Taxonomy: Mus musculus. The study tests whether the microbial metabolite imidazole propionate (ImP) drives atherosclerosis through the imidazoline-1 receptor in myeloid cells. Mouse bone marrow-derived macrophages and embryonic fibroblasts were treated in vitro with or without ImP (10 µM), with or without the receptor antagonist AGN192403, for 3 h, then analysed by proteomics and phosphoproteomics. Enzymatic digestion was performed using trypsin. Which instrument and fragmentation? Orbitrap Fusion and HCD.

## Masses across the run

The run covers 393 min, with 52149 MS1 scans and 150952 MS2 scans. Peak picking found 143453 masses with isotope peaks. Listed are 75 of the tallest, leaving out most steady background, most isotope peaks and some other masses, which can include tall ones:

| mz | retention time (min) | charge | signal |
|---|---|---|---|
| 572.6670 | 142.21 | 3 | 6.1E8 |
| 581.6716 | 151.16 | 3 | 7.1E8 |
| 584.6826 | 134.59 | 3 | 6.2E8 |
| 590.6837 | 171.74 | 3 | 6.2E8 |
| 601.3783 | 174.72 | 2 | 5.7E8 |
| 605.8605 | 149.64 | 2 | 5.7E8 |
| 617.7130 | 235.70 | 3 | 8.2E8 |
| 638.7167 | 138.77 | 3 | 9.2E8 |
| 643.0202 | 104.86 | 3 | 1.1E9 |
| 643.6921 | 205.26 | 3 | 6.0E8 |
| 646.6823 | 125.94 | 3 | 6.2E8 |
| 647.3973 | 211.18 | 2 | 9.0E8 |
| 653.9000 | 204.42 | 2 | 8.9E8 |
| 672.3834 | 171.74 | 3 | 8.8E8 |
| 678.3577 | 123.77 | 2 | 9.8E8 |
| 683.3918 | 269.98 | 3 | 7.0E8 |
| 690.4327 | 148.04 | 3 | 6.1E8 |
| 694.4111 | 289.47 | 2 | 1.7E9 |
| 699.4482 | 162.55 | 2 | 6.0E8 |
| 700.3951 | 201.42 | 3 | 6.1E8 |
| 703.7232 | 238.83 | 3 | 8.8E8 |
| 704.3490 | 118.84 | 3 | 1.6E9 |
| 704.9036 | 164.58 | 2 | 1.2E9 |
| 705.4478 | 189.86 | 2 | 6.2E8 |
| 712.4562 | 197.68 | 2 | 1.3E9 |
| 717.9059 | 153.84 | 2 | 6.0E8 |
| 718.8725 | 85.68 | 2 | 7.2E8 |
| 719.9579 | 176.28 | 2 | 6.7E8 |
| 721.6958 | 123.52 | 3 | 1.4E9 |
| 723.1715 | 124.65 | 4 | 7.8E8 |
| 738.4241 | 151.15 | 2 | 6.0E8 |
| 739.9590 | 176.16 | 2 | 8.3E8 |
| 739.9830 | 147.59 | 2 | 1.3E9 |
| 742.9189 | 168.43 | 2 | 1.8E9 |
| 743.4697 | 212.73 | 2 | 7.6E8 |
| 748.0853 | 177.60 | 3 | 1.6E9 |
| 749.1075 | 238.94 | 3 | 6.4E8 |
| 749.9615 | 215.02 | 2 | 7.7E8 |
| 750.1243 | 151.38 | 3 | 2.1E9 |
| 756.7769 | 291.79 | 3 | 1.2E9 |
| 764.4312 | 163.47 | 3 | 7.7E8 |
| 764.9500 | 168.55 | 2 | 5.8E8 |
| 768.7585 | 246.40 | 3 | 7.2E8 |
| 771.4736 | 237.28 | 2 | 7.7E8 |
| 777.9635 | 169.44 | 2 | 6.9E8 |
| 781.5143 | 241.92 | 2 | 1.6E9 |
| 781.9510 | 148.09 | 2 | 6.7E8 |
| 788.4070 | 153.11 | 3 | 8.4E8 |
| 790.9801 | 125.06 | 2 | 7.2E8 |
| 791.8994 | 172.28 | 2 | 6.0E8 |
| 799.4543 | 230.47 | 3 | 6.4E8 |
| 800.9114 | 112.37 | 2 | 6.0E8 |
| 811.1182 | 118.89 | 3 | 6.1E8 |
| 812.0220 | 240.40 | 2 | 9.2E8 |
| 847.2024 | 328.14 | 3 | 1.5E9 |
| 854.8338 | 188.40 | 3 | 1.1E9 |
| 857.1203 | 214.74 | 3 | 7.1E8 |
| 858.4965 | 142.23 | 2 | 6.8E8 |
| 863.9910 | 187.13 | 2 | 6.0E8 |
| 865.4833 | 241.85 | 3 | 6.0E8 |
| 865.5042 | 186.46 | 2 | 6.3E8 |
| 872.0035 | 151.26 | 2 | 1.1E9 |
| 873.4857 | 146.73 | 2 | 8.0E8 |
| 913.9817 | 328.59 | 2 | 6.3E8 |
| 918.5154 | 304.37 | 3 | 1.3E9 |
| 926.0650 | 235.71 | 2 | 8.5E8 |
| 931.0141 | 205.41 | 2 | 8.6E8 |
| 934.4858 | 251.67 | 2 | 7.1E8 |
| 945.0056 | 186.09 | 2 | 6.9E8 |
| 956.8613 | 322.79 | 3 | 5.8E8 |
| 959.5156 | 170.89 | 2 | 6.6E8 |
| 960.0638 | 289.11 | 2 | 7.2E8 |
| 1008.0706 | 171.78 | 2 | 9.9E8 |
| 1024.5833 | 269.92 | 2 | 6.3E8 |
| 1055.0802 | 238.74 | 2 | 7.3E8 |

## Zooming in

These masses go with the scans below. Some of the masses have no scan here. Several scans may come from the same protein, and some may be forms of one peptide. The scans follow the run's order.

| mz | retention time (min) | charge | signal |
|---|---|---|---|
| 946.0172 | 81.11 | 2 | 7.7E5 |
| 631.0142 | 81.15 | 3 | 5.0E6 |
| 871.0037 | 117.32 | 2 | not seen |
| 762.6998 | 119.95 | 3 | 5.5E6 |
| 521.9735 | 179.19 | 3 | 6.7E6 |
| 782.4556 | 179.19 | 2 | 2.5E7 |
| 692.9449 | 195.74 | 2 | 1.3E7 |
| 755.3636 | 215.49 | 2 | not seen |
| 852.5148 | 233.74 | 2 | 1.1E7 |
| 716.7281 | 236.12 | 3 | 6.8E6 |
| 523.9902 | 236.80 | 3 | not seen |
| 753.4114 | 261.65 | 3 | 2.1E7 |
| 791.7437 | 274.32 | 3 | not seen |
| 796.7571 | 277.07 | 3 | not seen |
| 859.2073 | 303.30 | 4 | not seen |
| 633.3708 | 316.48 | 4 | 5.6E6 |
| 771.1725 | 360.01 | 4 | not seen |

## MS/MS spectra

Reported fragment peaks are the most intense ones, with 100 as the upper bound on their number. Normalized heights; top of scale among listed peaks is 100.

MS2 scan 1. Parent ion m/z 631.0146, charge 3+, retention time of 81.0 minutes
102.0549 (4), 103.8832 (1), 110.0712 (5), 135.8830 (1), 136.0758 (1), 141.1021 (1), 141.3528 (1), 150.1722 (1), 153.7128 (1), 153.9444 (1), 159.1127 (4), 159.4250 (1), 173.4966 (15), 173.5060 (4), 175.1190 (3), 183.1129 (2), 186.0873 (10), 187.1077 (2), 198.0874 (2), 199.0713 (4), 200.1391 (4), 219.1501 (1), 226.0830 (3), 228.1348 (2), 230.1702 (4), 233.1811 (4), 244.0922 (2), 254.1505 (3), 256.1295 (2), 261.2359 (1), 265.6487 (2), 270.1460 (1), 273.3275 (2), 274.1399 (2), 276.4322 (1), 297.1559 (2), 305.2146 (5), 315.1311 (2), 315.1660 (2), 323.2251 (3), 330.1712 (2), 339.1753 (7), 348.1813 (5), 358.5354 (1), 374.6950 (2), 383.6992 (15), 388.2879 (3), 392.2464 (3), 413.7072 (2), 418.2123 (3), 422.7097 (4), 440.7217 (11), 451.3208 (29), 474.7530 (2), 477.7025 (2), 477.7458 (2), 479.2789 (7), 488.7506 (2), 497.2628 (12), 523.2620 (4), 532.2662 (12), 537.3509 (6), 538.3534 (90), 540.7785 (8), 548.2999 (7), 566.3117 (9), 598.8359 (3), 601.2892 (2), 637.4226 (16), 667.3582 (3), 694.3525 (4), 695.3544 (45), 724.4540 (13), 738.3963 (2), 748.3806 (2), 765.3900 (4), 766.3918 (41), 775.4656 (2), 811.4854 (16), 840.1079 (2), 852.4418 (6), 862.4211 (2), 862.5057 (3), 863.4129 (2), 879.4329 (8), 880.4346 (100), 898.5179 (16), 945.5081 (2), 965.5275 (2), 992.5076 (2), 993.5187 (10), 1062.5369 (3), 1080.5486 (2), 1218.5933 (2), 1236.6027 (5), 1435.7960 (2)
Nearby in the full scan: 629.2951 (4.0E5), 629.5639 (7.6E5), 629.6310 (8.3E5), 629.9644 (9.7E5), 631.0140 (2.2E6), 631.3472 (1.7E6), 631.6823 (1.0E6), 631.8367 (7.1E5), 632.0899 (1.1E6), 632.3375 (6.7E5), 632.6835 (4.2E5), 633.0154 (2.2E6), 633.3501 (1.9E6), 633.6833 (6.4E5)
Peak assignments: 451.3208 y1, 538.3534 y2, 637.4226 y3, 724.4540 y4, 811.4854 y5, 898.5179 y6, 392.2464 b1, 479.2789 b2, 566.3117 b3, 695.3544 b4, 766.3918 b5, 880.4346 b6, 993.5187 b7, 1080.5486 b8, 548.2999 b3-18, 748.3806 b5-18, 862.4211 b6-18, 863.4129 b6-17, 1062.5369 b8-18, 1236.6027 b10-18, 667.3582 a4, 738.3963 a5, 852.4418 a6, 965.5275 a7, 159.1127 internal-SV-28, 186.0873 internal-AN, 187.1077 internal-SV, 200.1391 internal-NI-28, 228.1348 internal-NI, 256.1295 internal-SSV-18, 274.1399 internal-SSV, 297.1559 internal-NIS-18, 315.1311 internal-EAN, 315.1660 internal-NIS, 102.0549 imm(E), 305.2146 tag ion
Proposed sequence: [+304.2071]-SSSEANISSSVSK[+304.2071] (99%)
Protein: CDKN2A-interacting protein (Cdkn2aip, Q8BI72)

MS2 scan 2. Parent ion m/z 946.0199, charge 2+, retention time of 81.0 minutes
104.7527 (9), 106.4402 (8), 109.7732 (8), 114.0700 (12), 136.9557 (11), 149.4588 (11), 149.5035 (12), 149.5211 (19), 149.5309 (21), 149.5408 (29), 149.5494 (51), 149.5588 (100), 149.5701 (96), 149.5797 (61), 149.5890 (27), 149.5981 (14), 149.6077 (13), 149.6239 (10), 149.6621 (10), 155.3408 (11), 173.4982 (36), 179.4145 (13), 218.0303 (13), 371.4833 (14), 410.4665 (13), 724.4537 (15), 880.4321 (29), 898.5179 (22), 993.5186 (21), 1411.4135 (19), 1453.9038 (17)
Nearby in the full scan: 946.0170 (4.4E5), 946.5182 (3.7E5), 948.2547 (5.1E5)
The same neutral mass as scan 1, in a different charge state and at about the same time. The peaks in common include that scan's b6, b7, y4 and y6.
Peak assignments: 724.4537 y4, 898.5179 y6, 880.4321 b6, 993.5186 b7
Proposed sequence: [+304.2071]-SSSEANISSSVSK[+304.2071] (90%)
Protein: CDKN2A-interacting protein (Cdkn2aip, Q8BI72)

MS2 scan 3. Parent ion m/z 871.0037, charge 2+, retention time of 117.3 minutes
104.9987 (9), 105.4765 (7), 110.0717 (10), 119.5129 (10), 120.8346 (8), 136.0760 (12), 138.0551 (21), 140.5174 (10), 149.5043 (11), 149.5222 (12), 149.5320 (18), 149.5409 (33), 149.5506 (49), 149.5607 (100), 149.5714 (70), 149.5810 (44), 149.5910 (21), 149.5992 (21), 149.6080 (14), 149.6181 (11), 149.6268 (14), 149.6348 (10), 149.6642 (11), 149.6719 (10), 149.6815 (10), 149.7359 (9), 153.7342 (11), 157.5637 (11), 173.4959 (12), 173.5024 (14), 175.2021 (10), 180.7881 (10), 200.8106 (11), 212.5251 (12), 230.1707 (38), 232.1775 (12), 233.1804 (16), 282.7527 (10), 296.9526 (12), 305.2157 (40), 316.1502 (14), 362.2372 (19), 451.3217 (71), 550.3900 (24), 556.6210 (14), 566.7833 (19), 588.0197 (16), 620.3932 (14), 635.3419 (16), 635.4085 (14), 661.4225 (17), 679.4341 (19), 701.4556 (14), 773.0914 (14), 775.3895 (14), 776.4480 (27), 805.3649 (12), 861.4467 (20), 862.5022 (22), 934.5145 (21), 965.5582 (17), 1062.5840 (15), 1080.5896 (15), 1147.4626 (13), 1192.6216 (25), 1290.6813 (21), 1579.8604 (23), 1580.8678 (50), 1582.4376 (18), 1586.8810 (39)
Peak assignments: 451.3217 y1, 550.3900 y2, 679.4341 y3, 965.5582 y6, 1080.5896 y7, 362.2372 b1, 661.4225 b4, 776.4480 b5, 934.5145 b7, 1062.5840 b8, 1290.6813 b10, 305.2157 tag ion
Proposed sequence: [+304.2071]-GLSVDSAQEVK[+304.2071] (99%)
Protein: Transformation/transcription domain-associated protein (Trrap, Q80YV3)

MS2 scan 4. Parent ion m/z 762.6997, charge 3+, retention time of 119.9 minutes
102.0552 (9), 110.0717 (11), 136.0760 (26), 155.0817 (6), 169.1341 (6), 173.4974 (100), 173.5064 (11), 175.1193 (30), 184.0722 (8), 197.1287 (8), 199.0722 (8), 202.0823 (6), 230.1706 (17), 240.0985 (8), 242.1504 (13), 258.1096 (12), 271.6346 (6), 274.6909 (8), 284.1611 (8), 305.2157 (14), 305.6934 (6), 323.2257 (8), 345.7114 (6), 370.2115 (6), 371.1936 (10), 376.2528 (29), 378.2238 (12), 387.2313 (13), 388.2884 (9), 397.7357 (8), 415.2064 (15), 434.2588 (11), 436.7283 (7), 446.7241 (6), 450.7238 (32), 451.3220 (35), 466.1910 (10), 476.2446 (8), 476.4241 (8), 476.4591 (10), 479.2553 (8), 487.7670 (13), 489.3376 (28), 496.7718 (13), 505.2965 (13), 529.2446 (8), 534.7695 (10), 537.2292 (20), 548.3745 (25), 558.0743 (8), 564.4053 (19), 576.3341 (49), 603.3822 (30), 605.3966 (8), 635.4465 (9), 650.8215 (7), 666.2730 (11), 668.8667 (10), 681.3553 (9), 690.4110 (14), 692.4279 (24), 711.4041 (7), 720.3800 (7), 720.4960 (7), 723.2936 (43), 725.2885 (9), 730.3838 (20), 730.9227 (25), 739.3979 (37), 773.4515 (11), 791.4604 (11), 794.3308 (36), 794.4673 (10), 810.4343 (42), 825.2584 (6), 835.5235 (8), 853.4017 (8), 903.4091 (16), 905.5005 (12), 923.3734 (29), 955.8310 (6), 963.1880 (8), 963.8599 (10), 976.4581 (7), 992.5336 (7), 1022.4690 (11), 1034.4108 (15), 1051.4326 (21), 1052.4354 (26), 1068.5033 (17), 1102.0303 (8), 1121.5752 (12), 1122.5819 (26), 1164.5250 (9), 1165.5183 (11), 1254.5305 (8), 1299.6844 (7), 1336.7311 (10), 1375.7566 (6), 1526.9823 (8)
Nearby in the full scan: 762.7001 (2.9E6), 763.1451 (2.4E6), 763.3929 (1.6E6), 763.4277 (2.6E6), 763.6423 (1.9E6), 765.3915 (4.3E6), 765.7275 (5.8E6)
Peak assignments: 175.1193 y1, 466.1910 y3, 537.2292 y4, 666.2730 y5, 723.2936 y6, 794.3308 y7, 923.3734 y8, 1051.4326 y9, 1164.5250 y10, 376.2528 b1, 489.3376 b2, 603.3822 b3, 690.4110 b4, 791.4604 b5, 905.5005 b6, 992.5336 b7, 1121.5752 b8, 1034.4108 y9-17, 773.4515 b5-18, 240.0985 internal-EAG-18, 258.1096 internal-EAG, 371.1936 internal-ELQ, 102.0552 imm(E), 305.2157 tag ion, 1052.4354 y9 isotope, 1122.5819 b8 isotope, 1165.5183 y10 isotope
Proposed sequence: [+304.2071]-ALNSTNSELQEAGEAC[+57.0215]MR as its M+1 isotope (99%)
Protein: Transformation/transcription domain-associated protein (Trrap, Q80YV3)

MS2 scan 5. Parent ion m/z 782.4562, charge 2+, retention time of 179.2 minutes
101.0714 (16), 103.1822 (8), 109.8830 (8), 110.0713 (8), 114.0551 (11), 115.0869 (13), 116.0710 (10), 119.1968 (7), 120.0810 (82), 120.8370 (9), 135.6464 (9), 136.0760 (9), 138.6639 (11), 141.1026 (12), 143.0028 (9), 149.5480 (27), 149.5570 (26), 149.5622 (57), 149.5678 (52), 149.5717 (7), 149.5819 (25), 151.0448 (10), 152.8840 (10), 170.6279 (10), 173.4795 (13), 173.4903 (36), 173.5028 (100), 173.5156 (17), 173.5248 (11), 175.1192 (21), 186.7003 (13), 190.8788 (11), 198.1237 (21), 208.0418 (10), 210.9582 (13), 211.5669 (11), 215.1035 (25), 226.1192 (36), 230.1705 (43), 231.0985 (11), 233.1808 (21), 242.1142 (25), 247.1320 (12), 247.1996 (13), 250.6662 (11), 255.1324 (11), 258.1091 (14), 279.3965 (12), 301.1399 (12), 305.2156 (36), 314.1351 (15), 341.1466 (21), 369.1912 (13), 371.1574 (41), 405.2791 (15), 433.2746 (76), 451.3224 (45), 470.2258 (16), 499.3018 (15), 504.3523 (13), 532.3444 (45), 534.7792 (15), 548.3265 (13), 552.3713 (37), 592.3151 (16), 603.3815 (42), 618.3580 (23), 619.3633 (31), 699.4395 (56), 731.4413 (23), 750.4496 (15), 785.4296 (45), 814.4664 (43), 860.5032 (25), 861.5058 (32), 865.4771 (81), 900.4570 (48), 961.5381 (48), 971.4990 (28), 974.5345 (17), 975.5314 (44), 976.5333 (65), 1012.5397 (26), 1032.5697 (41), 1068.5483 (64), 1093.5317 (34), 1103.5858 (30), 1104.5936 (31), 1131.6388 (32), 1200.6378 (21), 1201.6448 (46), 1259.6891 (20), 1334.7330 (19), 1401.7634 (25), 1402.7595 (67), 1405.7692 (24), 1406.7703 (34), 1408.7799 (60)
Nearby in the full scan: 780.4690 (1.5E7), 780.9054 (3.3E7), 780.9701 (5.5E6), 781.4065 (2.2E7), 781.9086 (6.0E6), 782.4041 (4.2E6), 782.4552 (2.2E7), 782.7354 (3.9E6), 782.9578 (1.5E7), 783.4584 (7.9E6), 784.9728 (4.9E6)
Peak assignments: 451.3224 y1, 552.3713 y2, 699.4395 y3, 814.4664 y4, 961.5381 y5, 1032.5697 y6, 1131.6388 y7, 433.2746 b1, 532.3444 b2, 603.3815 b3, 750.4496 b4, 865.4771 b5, 1012.5397 b6, 405.2791 a1, 504.3523 a2, 101.0714 imm(Q), 120.0810 imm(F), 305.2156 tag ion
Proposed sequence: [+304.2071]-QVAFDFTK[+304.2071] (99%)
Protein: Phosphatidylinositol-binding clathrin assembly protein (Picalm, Q7M6Y3)

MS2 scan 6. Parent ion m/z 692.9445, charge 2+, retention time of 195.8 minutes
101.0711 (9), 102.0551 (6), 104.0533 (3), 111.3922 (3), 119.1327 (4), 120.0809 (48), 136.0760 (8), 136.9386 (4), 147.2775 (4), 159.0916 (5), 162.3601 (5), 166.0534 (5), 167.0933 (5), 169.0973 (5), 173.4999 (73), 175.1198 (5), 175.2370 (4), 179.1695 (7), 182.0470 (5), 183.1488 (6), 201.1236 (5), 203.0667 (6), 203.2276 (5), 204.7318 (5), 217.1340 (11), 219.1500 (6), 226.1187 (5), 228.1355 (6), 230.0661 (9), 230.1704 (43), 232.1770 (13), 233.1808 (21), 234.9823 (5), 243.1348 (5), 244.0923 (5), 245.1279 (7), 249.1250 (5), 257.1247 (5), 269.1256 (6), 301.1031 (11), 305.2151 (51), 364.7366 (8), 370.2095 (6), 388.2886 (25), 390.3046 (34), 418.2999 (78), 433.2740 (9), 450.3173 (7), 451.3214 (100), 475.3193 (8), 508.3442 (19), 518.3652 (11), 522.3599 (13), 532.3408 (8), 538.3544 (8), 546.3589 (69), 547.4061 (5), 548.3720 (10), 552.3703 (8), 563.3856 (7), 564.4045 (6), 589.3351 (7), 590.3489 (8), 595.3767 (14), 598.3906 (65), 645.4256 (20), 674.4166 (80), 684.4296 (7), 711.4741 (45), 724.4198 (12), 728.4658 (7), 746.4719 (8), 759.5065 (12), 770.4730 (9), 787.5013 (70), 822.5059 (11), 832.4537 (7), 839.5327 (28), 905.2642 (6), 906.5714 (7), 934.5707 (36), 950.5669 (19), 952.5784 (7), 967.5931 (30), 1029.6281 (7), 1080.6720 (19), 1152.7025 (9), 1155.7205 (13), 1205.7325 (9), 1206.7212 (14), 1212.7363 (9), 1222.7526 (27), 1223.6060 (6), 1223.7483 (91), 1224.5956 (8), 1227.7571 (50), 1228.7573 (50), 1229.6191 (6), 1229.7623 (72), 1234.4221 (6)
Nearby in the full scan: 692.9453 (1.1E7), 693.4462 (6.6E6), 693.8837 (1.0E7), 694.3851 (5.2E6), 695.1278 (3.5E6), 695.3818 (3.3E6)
Peak assignments: 451.3214 y1, 564.4045 y2, 711.4741 y3, 839.5327 y4, 967.5931 y6, 418.2999 b1, 475.3193 b2, 546.3589 b3, 674.4166 b4, 934.5707 b6, 822.5059 y4-17, 950.5669 y6-17, 390.3046 a1, 518.3652 a3, 906.5714 a6, 684.4296 precursor-17^2, 257.1247 internal-GAQ, 101.0711 imm(Q), 120.0809 imm(F), 305.2151 tag ion
Proposed sequence: [+304.2071]-LGAQFLK[+304.2071] (75%); else other (25%)
Protein: Putative aspartate aminotransferase, cytoplasmic 2 (Got1l1, Q7TSV6) (or a close relative), if the peptide is right

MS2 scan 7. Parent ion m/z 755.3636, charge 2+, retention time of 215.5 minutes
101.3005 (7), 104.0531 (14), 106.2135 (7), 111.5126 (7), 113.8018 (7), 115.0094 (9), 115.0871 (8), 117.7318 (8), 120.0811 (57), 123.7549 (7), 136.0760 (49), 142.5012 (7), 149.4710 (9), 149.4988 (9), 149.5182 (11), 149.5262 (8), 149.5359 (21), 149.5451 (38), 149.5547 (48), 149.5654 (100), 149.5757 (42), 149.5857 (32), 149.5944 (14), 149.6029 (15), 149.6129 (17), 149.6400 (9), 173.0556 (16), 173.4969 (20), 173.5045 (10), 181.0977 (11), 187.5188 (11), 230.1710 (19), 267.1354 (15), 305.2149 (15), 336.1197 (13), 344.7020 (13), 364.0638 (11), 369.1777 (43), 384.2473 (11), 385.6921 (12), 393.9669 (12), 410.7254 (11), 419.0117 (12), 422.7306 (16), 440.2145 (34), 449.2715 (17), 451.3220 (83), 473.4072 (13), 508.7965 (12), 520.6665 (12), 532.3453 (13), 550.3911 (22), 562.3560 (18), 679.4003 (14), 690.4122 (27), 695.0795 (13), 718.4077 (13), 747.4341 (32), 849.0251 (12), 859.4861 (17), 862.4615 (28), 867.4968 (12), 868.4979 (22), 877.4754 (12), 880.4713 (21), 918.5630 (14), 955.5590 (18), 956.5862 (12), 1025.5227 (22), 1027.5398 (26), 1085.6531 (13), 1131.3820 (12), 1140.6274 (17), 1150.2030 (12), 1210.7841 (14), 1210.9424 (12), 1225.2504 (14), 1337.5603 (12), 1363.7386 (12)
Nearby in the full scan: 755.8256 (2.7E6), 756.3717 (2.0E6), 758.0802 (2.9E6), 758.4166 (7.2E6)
Peak assignments: 267.1354 y2, 449.2715 b2, 562.3560 b3, 690.4122 b4, 747.4341 b5, 1025.5227 b7, 104.0531 imm(M), 120.0811 imm(F), 136.0760 imm(Y), 305.2149 tag ion
Proposed sequence: [+304.2071]-SGLQGYDMSTF (70%); else other (30%)
Protein: Phosphatidylinositol-binding clathrin assembly protein (Picalm, Q7M6Y3), if the peptide is right

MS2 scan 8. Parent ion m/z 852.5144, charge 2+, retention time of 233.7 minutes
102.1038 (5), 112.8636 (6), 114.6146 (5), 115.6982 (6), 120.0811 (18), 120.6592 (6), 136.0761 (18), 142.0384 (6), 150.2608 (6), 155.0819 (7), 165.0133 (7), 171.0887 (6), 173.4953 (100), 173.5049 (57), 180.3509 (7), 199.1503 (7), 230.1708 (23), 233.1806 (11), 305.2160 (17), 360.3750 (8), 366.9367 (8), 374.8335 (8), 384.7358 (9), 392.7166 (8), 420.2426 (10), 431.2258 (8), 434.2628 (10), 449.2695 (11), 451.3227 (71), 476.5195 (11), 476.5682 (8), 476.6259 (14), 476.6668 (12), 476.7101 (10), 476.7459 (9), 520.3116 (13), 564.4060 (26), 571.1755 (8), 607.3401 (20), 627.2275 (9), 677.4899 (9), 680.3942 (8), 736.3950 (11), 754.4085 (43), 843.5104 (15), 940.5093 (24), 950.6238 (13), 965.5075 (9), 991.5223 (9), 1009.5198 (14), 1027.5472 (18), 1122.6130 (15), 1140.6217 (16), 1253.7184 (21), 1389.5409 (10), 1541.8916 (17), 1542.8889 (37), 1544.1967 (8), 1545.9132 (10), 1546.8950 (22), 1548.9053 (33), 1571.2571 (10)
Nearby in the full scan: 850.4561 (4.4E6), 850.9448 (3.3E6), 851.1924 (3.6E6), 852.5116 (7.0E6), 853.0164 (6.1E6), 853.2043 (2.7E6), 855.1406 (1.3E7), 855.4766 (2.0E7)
Peak assignments: 451.3227 y1, 564.4060 y2, 677.4899 y3, 950.6238 y6, 449.2695 b2, 520.3116 b3, 607.3401 b4, 754.4085 b5, 940.5093 b7, 1027.5472 b8, 1140.6217 b9, 1253.7184 b10, 736.3950 b5-18, 1122.6130 b9-18, 843.5104 precursor-18^2, 120.0811 imm(F), 305.2160 tag ion
Proposed sequence: [+304.2071]-GSASFVSSLLK[+304.2071] (99%)
Protein: CDKN2A-interacting protein (Cdkn2aip, Q8BI72)

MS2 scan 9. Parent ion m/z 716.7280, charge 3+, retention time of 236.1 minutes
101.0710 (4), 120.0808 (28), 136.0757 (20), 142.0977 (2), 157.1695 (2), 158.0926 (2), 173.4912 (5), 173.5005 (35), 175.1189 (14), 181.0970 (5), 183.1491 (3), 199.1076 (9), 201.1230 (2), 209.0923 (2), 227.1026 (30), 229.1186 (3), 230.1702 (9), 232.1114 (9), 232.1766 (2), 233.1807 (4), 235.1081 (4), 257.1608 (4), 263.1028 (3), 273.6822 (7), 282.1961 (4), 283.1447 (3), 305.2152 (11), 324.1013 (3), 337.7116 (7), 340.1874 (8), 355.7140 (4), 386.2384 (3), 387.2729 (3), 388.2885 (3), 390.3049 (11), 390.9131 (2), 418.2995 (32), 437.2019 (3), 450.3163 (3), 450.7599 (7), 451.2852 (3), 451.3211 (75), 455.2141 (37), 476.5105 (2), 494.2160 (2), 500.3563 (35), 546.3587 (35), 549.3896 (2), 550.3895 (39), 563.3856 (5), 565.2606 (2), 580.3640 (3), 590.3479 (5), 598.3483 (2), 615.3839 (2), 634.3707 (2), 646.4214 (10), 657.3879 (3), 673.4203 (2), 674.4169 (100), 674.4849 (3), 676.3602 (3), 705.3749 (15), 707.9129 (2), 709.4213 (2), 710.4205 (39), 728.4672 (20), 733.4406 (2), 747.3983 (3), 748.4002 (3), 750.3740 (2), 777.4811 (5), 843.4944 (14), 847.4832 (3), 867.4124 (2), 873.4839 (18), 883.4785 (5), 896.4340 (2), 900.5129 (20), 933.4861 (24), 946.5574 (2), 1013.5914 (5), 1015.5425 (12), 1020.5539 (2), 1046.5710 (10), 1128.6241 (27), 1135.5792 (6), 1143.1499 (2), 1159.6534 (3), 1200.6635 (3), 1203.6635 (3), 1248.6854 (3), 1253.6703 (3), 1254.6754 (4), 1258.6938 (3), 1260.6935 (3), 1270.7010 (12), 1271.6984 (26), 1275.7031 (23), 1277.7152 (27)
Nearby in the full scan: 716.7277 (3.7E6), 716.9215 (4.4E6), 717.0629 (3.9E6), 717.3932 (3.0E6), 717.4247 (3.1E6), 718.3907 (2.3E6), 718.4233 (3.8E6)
Peak assignments: 451.3211 y1, 550.3895 y2, 710.4205 y3, 355.7140 y3^2, 873.4839 y4, 1020.5539 y5, 1135.5792 y6, 418.2995 b1, 546.3587 b2, 674.4169 b3, 900.5129 b5, 1013.5914 b6, 1128.6241 b7, 1275.7031 b8, 657.3879 b3-17, 883.4785 b5-17, 390.3049 a1, 646.4214 a3, 199.1076 internal-PE-28, 201.1230 internal-LD-28, 209.0923 internal-PE-18, 227.1026 internal-PE, 229.1186 internal-LD, 235.1081 internal-DF-28, 263.1028 internal-DF, 324.1013 internal-YC[+57.0215], 340.1874 internal-PEL, 455.2141 internal-PELD, 101.0710 imm(Q), 120.0808 imm(F), 136.0757 imm(Y), 305.2152 tag ion
Proposed sequence: [+304.2071]-IQQPELDFYC[+57.0215]VK[+304.2071] (99%)
Protein: Ubiquitin carboxyl-terminal hydrolase MINDY-1 (Mindy1, Q76LS9)
Looks chimeric with: [+304.2071]-LGDDIDLIVR (2+, m/z 716.92): 175.1189 y1, 387.2729 y3, 500.3563 y4, 590.3479 b3, 615.3839 y5, 705.3749 b4, 728.4672 y6, 843.4944 y7, 933.4861 b6, 1015.5425 y9, 1046.5710 b7, 1159.6534 b8

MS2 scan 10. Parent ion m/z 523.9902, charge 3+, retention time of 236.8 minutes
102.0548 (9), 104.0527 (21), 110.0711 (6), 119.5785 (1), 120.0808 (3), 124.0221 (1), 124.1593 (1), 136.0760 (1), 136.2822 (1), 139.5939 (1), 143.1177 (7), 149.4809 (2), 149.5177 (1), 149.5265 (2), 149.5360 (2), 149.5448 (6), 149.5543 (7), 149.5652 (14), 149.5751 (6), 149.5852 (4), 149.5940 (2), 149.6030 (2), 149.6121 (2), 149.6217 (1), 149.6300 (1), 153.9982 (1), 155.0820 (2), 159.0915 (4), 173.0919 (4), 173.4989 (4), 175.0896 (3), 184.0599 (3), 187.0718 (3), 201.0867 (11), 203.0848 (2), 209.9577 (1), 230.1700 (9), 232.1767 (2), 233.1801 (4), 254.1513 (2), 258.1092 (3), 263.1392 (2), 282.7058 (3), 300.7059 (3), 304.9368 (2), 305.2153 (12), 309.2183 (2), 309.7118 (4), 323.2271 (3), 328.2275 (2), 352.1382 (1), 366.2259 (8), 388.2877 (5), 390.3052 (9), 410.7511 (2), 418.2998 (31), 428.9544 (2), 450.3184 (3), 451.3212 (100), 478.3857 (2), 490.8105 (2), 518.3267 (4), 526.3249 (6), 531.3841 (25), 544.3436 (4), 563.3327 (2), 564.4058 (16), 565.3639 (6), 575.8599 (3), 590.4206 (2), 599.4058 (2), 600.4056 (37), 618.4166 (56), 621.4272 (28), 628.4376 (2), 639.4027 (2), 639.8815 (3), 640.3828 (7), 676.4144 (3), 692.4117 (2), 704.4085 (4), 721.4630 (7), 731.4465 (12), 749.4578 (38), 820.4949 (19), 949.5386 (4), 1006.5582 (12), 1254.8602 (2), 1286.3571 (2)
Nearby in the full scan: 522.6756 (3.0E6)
Peak assignments: 451.3212 y1, 564.4058 y2, 282.7058 y2^2, 621.4272 y3, 418.2998 b1, 531.3841 b2, 618.4166 b3, 749.4578 b4, 820.4949 b5, 949.5386 b6, 1006.5582 b7, 600.4056 b3-18, 731.4465 b4-18, 390.3052 a1, 590.4206 a3, 721.4630 a4, 173.0919 internal-AE-28, 175.0896 internal-MA-28, 187.0718 internal-EG, 201.0867 internal-AE, 203.0848 internal-MA, 258.1092 internal-AEG, 102.0548 imm(E), 104.0527 imm(M), 305.2153 tag ion
Proposed sequence: [+304.2071]-ILSMAEGIK[+304.2071] (99%)
Protein: CDKN2A-interacting protein (Cdkn2aip, Q8BI72)

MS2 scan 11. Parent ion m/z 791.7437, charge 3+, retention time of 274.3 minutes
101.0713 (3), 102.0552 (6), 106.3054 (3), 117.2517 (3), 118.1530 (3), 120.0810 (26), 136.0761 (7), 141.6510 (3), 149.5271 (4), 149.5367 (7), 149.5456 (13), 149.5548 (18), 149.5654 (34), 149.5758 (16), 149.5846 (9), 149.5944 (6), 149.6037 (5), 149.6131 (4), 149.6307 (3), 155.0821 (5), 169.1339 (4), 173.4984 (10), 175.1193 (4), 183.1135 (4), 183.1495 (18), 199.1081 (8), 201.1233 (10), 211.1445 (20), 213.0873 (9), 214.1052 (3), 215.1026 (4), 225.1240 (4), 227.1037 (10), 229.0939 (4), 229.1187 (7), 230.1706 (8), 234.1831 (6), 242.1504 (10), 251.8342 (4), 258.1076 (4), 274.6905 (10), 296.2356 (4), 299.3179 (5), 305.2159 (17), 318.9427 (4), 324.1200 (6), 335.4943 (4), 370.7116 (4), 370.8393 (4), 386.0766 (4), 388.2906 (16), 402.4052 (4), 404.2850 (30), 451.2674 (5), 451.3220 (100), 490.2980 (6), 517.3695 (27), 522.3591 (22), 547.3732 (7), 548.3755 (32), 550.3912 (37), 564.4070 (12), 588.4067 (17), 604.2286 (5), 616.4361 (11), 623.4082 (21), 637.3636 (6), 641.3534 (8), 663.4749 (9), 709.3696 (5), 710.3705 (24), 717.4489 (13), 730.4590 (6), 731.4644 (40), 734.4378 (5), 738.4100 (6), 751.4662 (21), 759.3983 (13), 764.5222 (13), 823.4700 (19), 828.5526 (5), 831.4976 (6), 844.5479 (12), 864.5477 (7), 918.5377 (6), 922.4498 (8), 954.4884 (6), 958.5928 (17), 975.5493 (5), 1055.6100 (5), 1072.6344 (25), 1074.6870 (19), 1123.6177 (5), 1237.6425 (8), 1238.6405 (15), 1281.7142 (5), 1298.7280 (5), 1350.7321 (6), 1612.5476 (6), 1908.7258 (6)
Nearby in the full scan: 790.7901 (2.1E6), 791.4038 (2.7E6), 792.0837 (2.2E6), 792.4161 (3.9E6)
Peak assignments: 451.3220 y1, 823.4700 y5, 490.2980 b2, 637.3636 b3, 738.4100 b4, 954.4884 b6, 101.0713 imm(Q), 120.0810 imm(F), 305.2159 tag ion
Proposed sequence: [+304.2071]-GQFTTDFDFSVPGSMK[+304.2071] as its M+1 isotope (65%); else other (35%)
Protein: Transformation/transcription domain-associated protein (Trrap, Q80YV3), if the peptide is right

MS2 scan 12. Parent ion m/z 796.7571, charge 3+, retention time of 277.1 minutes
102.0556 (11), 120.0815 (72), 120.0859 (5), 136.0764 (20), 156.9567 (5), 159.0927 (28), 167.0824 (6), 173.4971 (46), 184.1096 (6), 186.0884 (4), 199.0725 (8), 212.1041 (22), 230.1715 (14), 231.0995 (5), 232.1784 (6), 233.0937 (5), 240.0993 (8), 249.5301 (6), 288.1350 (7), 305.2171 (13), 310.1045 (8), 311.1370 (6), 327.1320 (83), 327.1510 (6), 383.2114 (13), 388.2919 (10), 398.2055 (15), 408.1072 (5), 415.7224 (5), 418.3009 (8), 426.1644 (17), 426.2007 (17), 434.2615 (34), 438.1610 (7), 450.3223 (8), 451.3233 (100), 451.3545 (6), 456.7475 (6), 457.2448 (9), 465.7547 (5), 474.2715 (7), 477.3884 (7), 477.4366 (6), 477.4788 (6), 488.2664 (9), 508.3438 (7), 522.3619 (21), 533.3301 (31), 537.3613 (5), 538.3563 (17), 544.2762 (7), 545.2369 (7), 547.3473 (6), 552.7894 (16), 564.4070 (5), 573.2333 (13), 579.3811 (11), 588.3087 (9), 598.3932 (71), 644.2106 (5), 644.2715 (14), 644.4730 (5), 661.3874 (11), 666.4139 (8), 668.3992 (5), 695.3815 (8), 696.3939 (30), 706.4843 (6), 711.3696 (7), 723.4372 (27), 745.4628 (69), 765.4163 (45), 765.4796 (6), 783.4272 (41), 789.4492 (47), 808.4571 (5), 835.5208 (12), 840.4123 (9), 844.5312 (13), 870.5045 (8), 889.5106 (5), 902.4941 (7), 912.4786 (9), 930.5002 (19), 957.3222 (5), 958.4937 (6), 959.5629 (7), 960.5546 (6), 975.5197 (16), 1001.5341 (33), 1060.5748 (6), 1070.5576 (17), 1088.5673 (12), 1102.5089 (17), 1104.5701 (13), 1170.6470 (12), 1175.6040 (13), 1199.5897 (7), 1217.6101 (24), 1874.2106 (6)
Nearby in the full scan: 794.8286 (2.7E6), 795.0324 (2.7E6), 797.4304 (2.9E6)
Peak assignments: 451.3233 y1, 538.3563 y2, 666.4139 y3, 723.4372 y4, 870.5045 y5, 434.2615 b1, 547.3473 b2, 661.3874 b3, 789.4492 b4, 975.5197 b5, 1104.5701 b6, 1175.6040 b7, 912.4786 y13-18^2, 958.4937 b5-17, 102.0556 imm(E), 120.0815 imm(F), 159.0927 imm(W), 305.2171 tag ion
Proposed sequence: [+304.2071]-ELNQWEALTEFGQSK[+304.2071] (90%)
Protein: Transformation/transcription domain-associated protein (Trrap, Q80YV3)
Looks chimeric with: [+304.2071]-EVYSFASEPNDVFFK[+304.2071] (3+, m/z 796.42): 533.3301 b2, 598.3932 y2, 696.3939 b3, 745.4628 y3, 783.4272 b4, 844.5312 y4, 930.5002 b5, 959.5629 y5, 1001.5341 b6, 1088.5673 b7, 1217.6101 b8

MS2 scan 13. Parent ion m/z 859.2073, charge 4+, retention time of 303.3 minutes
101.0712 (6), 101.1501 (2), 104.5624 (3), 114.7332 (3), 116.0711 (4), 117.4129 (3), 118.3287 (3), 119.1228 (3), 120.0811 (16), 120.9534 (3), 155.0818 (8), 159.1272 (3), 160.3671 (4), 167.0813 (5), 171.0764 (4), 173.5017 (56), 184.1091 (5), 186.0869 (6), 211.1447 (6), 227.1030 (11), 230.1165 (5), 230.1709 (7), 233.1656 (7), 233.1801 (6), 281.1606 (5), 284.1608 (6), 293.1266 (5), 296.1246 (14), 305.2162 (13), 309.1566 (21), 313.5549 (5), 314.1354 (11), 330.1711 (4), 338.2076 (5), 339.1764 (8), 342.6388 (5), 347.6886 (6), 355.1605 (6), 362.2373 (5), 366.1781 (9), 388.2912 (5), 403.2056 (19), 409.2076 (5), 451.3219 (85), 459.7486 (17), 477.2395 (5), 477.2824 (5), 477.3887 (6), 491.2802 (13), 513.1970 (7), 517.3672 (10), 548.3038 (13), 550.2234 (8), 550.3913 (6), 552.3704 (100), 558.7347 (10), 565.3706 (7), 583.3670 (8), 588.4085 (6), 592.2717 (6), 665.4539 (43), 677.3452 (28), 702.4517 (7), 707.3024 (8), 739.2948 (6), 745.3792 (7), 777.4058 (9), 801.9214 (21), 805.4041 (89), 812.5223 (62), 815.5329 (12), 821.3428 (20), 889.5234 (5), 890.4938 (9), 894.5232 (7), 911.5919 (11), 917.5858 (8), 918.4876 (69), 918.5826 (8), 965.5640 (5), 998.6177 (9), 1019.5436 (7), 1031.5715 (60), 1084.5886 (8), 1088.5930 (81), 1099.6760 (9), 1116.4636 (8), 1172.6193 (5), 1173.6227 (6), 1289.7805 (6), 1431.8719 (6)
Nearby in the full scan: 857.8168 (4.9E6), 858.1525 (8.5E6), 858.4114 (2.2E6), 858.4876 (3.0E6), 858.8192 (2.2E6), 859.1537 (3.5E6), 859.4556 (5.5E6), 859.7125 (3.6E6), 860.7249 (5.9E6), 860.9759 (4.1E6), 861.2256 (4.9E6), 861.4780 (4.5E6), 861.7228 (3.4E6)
Peak assignments: 451.3219 y1, 552.3704 y2, 665.4539 y3, 812.5223 y4, 911.5919 y5, 998.6177 y6, 1099.6760 y7, 1019.5436 y16^2, 1173.6227 y19^2, 362.2373 b1, 491.2802 b2, 548.3038 b3, 677.3452 b4, 805.4041 b5, 918.4876 b6, 1031.5715 b7, 1088.5930 b8, 777.4058 a5, 890.4938 a6, 155.0818 internal-GP, 227.1030 internal-PE, 296.1246 internal-PES-18, 309.1566 internal-PPN, 314.1354 internal-PES, 366.1781 internal-GPPN, 513.1970 internal-PEGDN, 592.2717 internal-PPNPEG, 101.0712 imm(Q), 120.0811 imm(F), 305.2162 tag ion
Proposed sequence: [+304.2071]-GEGEQLLGPPNPEGDNPESITSVFITK[+304.2071] (99%)
Protein: Transformation/transcription domain-associated protein (Trrap, Q80YV3)

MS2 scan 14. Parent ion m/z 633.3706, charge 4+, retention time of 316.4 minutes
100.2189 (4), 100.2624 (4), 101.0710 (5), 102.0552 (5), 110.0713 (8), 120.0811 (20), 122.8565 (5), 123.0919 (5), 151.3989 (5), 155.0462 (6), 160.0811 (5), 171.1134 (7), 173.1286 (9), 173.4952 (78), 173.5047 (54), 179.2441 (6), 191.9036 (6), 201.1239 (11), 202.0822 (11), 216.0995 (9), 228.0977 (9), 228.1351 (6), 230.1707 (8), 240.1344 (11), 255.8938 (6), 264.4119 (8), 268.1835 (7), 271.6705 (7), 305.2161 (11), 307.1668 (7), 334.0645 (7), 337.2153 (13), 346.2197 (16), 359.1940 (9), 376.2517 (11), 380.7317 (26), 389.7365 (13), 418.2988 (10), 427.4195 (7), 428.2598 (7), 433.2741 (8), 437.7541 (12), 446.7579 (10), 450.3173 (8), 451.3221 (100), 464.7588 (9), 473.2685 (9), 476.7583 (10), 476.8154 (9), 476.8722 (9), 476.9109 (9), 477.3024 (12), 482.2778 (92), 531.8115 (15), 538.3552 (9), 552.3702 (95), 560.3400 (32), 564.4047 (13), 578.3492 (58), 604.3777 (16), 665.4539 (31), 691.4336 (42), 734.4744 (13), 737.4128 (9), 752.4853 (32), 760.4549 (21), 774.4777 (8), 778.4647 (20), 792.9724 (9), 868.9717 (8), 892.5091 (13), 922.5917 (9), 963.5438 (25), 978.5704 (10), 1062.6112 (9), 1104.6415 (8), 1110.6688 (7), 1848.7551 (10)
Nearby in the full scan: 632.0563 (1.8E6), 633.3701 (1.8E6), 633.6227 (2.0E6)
Peak assignments: 451.3221 y1, 552.3702 y2, 665.4539 y3, 752.4853 y4, 922.5917 y6, 1110.6688 y8, 376.2517 b1, 477.3024 b2, 578.3492 b3, 691.4336 b4, 778.4647 b5, 892.5091 b6, 963.5438 b7, 1062.6112 b8, 734.4744 y4-18, 560.3400 b3-18, 760.4549 b5-18, 171.1134 internal-AV, 173.1286 internal-LS-28, 201.1239 internal-LS, 202.0822 internal-SN, 359.1940 internal-SSLA, 305.2161 tag ion
Proposed sequence: [+304.2071]-ATTLSNAVSSLASTGLSLTK[+304.2071] (99%)
Protein: Phosphatidylinositol-binding clathrin assembly protein (Picalm, Q7M6Y3)

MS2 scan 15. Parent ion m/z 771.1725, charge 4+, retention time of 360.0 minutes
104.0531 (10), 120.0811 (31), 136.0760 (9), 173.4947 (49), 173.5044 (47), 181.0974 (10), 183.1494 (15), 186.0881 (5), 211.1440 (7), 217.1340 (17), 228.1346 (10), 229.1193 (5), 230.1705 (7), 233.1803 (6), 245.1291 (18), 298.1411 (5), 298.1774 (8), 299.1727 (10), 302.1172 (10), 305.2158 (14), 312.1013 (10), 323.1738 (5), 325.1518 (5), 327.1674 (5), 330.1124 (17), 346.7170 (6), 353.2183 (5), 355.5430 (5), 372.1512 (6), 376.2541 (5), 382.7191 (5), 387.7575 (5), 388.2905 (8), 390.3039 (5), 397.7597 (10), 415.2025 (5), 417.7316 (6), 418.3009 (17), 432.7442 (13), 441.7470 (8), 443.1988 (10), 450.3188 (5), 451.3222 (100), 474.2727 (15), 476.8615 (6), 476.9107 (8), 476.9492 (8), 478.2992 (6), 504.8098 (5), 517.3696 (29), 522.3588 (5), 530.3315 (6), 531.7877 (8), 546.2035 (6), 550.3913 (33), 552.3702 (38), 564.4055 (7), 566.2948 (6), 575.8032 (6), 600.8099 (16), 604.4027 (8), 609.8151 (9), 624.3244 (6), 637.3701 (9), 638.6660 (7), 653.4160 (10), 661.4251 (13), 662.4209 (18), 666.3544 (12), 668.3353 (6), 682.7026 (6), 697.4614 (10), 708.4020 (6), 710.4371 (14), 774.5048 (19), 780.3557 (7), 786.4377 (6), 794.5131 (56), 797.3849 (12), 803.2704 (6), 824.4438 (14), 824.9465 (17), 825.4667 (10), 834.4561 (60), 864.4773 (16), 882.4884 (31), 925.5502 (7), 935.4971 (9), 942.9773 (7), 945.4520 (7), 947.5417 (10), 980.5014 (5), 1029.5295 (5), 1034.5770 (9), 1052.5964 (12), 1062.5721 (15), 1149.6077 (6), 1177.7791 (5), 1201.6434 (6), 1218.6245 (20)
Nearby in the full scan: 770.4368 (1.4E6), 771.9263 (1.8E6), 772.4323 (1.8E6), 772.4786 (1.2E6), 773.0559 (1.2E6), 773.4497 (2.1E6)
Peak assignments: 451.3222 y1, 552.3702 y2, 653.4160 y3, 710.4371 y4, 418.3009 b1, 517.3696 b2, 604.4027 b3, 834.4561 b5, 947.5417 b6, 1062.5721 b7, 1149.6077 b8, 346.7170 y4-18^2, 864.4773 y6-17, 432.7442 y6-17^2, 1034.5770 y8-17, 1218.6245 b9-18, 390.3039 a1, 228.1346 internal-GIG, 299.1727 internal-LAN, 305.2158 tag ion
Proposed sequence: [+304.2071]-LVSDDLDSSLANLVGNLGIGNGTTK[+304.2071] (90%)
Protein: Phosphatidylinositol-binding clathrin assembly protein (Picalm, Q7M6Y3)

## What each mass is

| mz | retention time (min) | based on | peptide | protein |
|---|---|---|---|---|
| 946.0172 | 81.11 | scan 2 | [+304.2071]-SSSEANISSSVSK[+304.2071] | Cdkn2aip |
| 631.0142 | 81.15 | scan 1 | [+304.2071]-SSSEANISSSVSK[+304.2071] | Cdkn2aip |
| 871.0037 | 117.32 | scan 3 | [+304.2071]-GLSVDSAQEVK[+304.2071] | Trrap |
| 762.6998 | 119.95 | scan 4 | [+304.2071]-ALNSTNSELQEAGEAC[+57.0215]MR as its M+1 isotope | Trrap |
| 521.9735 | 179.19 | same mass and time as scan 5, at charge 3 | [+304.2071]-QVAFDFTK[+304.2071] | Picalm |
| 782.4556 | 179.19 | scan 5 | [+304.2071]-QVAFDFTK[+304.2071] | Picalm |
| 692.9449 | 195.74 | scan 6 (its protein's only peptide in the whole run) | [+304.2071]-LGAQFLK[+304.2071] (uncertain) | Got1l1 (or a close relative), if the peptide is right (rests on one peptide) |
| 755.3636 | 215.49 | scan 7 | [+304.2071]-SGLQGYDMSTF (uncertain) | Picalm, if the peptide is right |
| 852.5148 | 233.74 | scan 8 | [+304.2071]-GSASFVSSLLK[+304.2071] | Cdkn2aip |
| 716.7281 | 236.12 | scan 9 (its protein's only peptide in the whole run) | [+304.2071]-IQQPELDFYC[+57.0215]VK[+304.2071] | Mindy1 (rests on one peptide) |
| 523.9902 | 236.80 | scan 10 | [+304.2071]-ILSMAEGIK[+304.2071] | Cdkn2aip |
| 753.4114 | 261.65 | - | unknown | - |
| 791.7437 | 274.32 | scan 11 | [+304.2071]-GQFTTDFDFSVPGSMK[+304.2071] as its M+1 isotope (uncertain) | Trrap, if the peptide is right |
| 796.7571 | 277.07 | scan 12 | [+304.2071]-ELNQWEALTEFGQSK[+304.2071] | Trrap |
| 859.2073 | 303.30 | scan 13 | [+304.2071]-GEGEQLLGPPNPEGDNPESITSVFITK[+304.2071] | Trrap |
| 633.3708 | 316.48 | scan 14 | [+304.2071]-ATTLSNAVSSLASTGLSLTK[+304.2071] | Picalm |
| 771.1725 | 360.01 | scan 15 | [+304.2071]-LVSDDLDSSLANLVGNLGIGNGTTK[+304.2071] | Picalm |

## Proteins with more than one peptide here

- Scans 1, 2, 8 and 10: 3 peptides of CDKN2A-interacting protein (Cdkn2aip, Q8BI72). These scans cover residues 93-101, 233-243 and 317-329 of its 563 residues.
- Scans 3, 4, 12 and 13: 4 peptides of Transformation/transcription domain-associated protein (Trrap, Q80YV3). These scans cover residues 111-128, 488-514, 747-757 and 1529-1543 of its 2565 residues. Scan 11 may belong here too.
- Scans 5, 14 and 15: 3 peptides of Phosphatidylinositol-binding clathrin assembly protein (Picalm, Q7M6Y3). These scans cover residues 140-147, 299-318 and 535-559 of its 660 residues. Scan 7 may belong here too.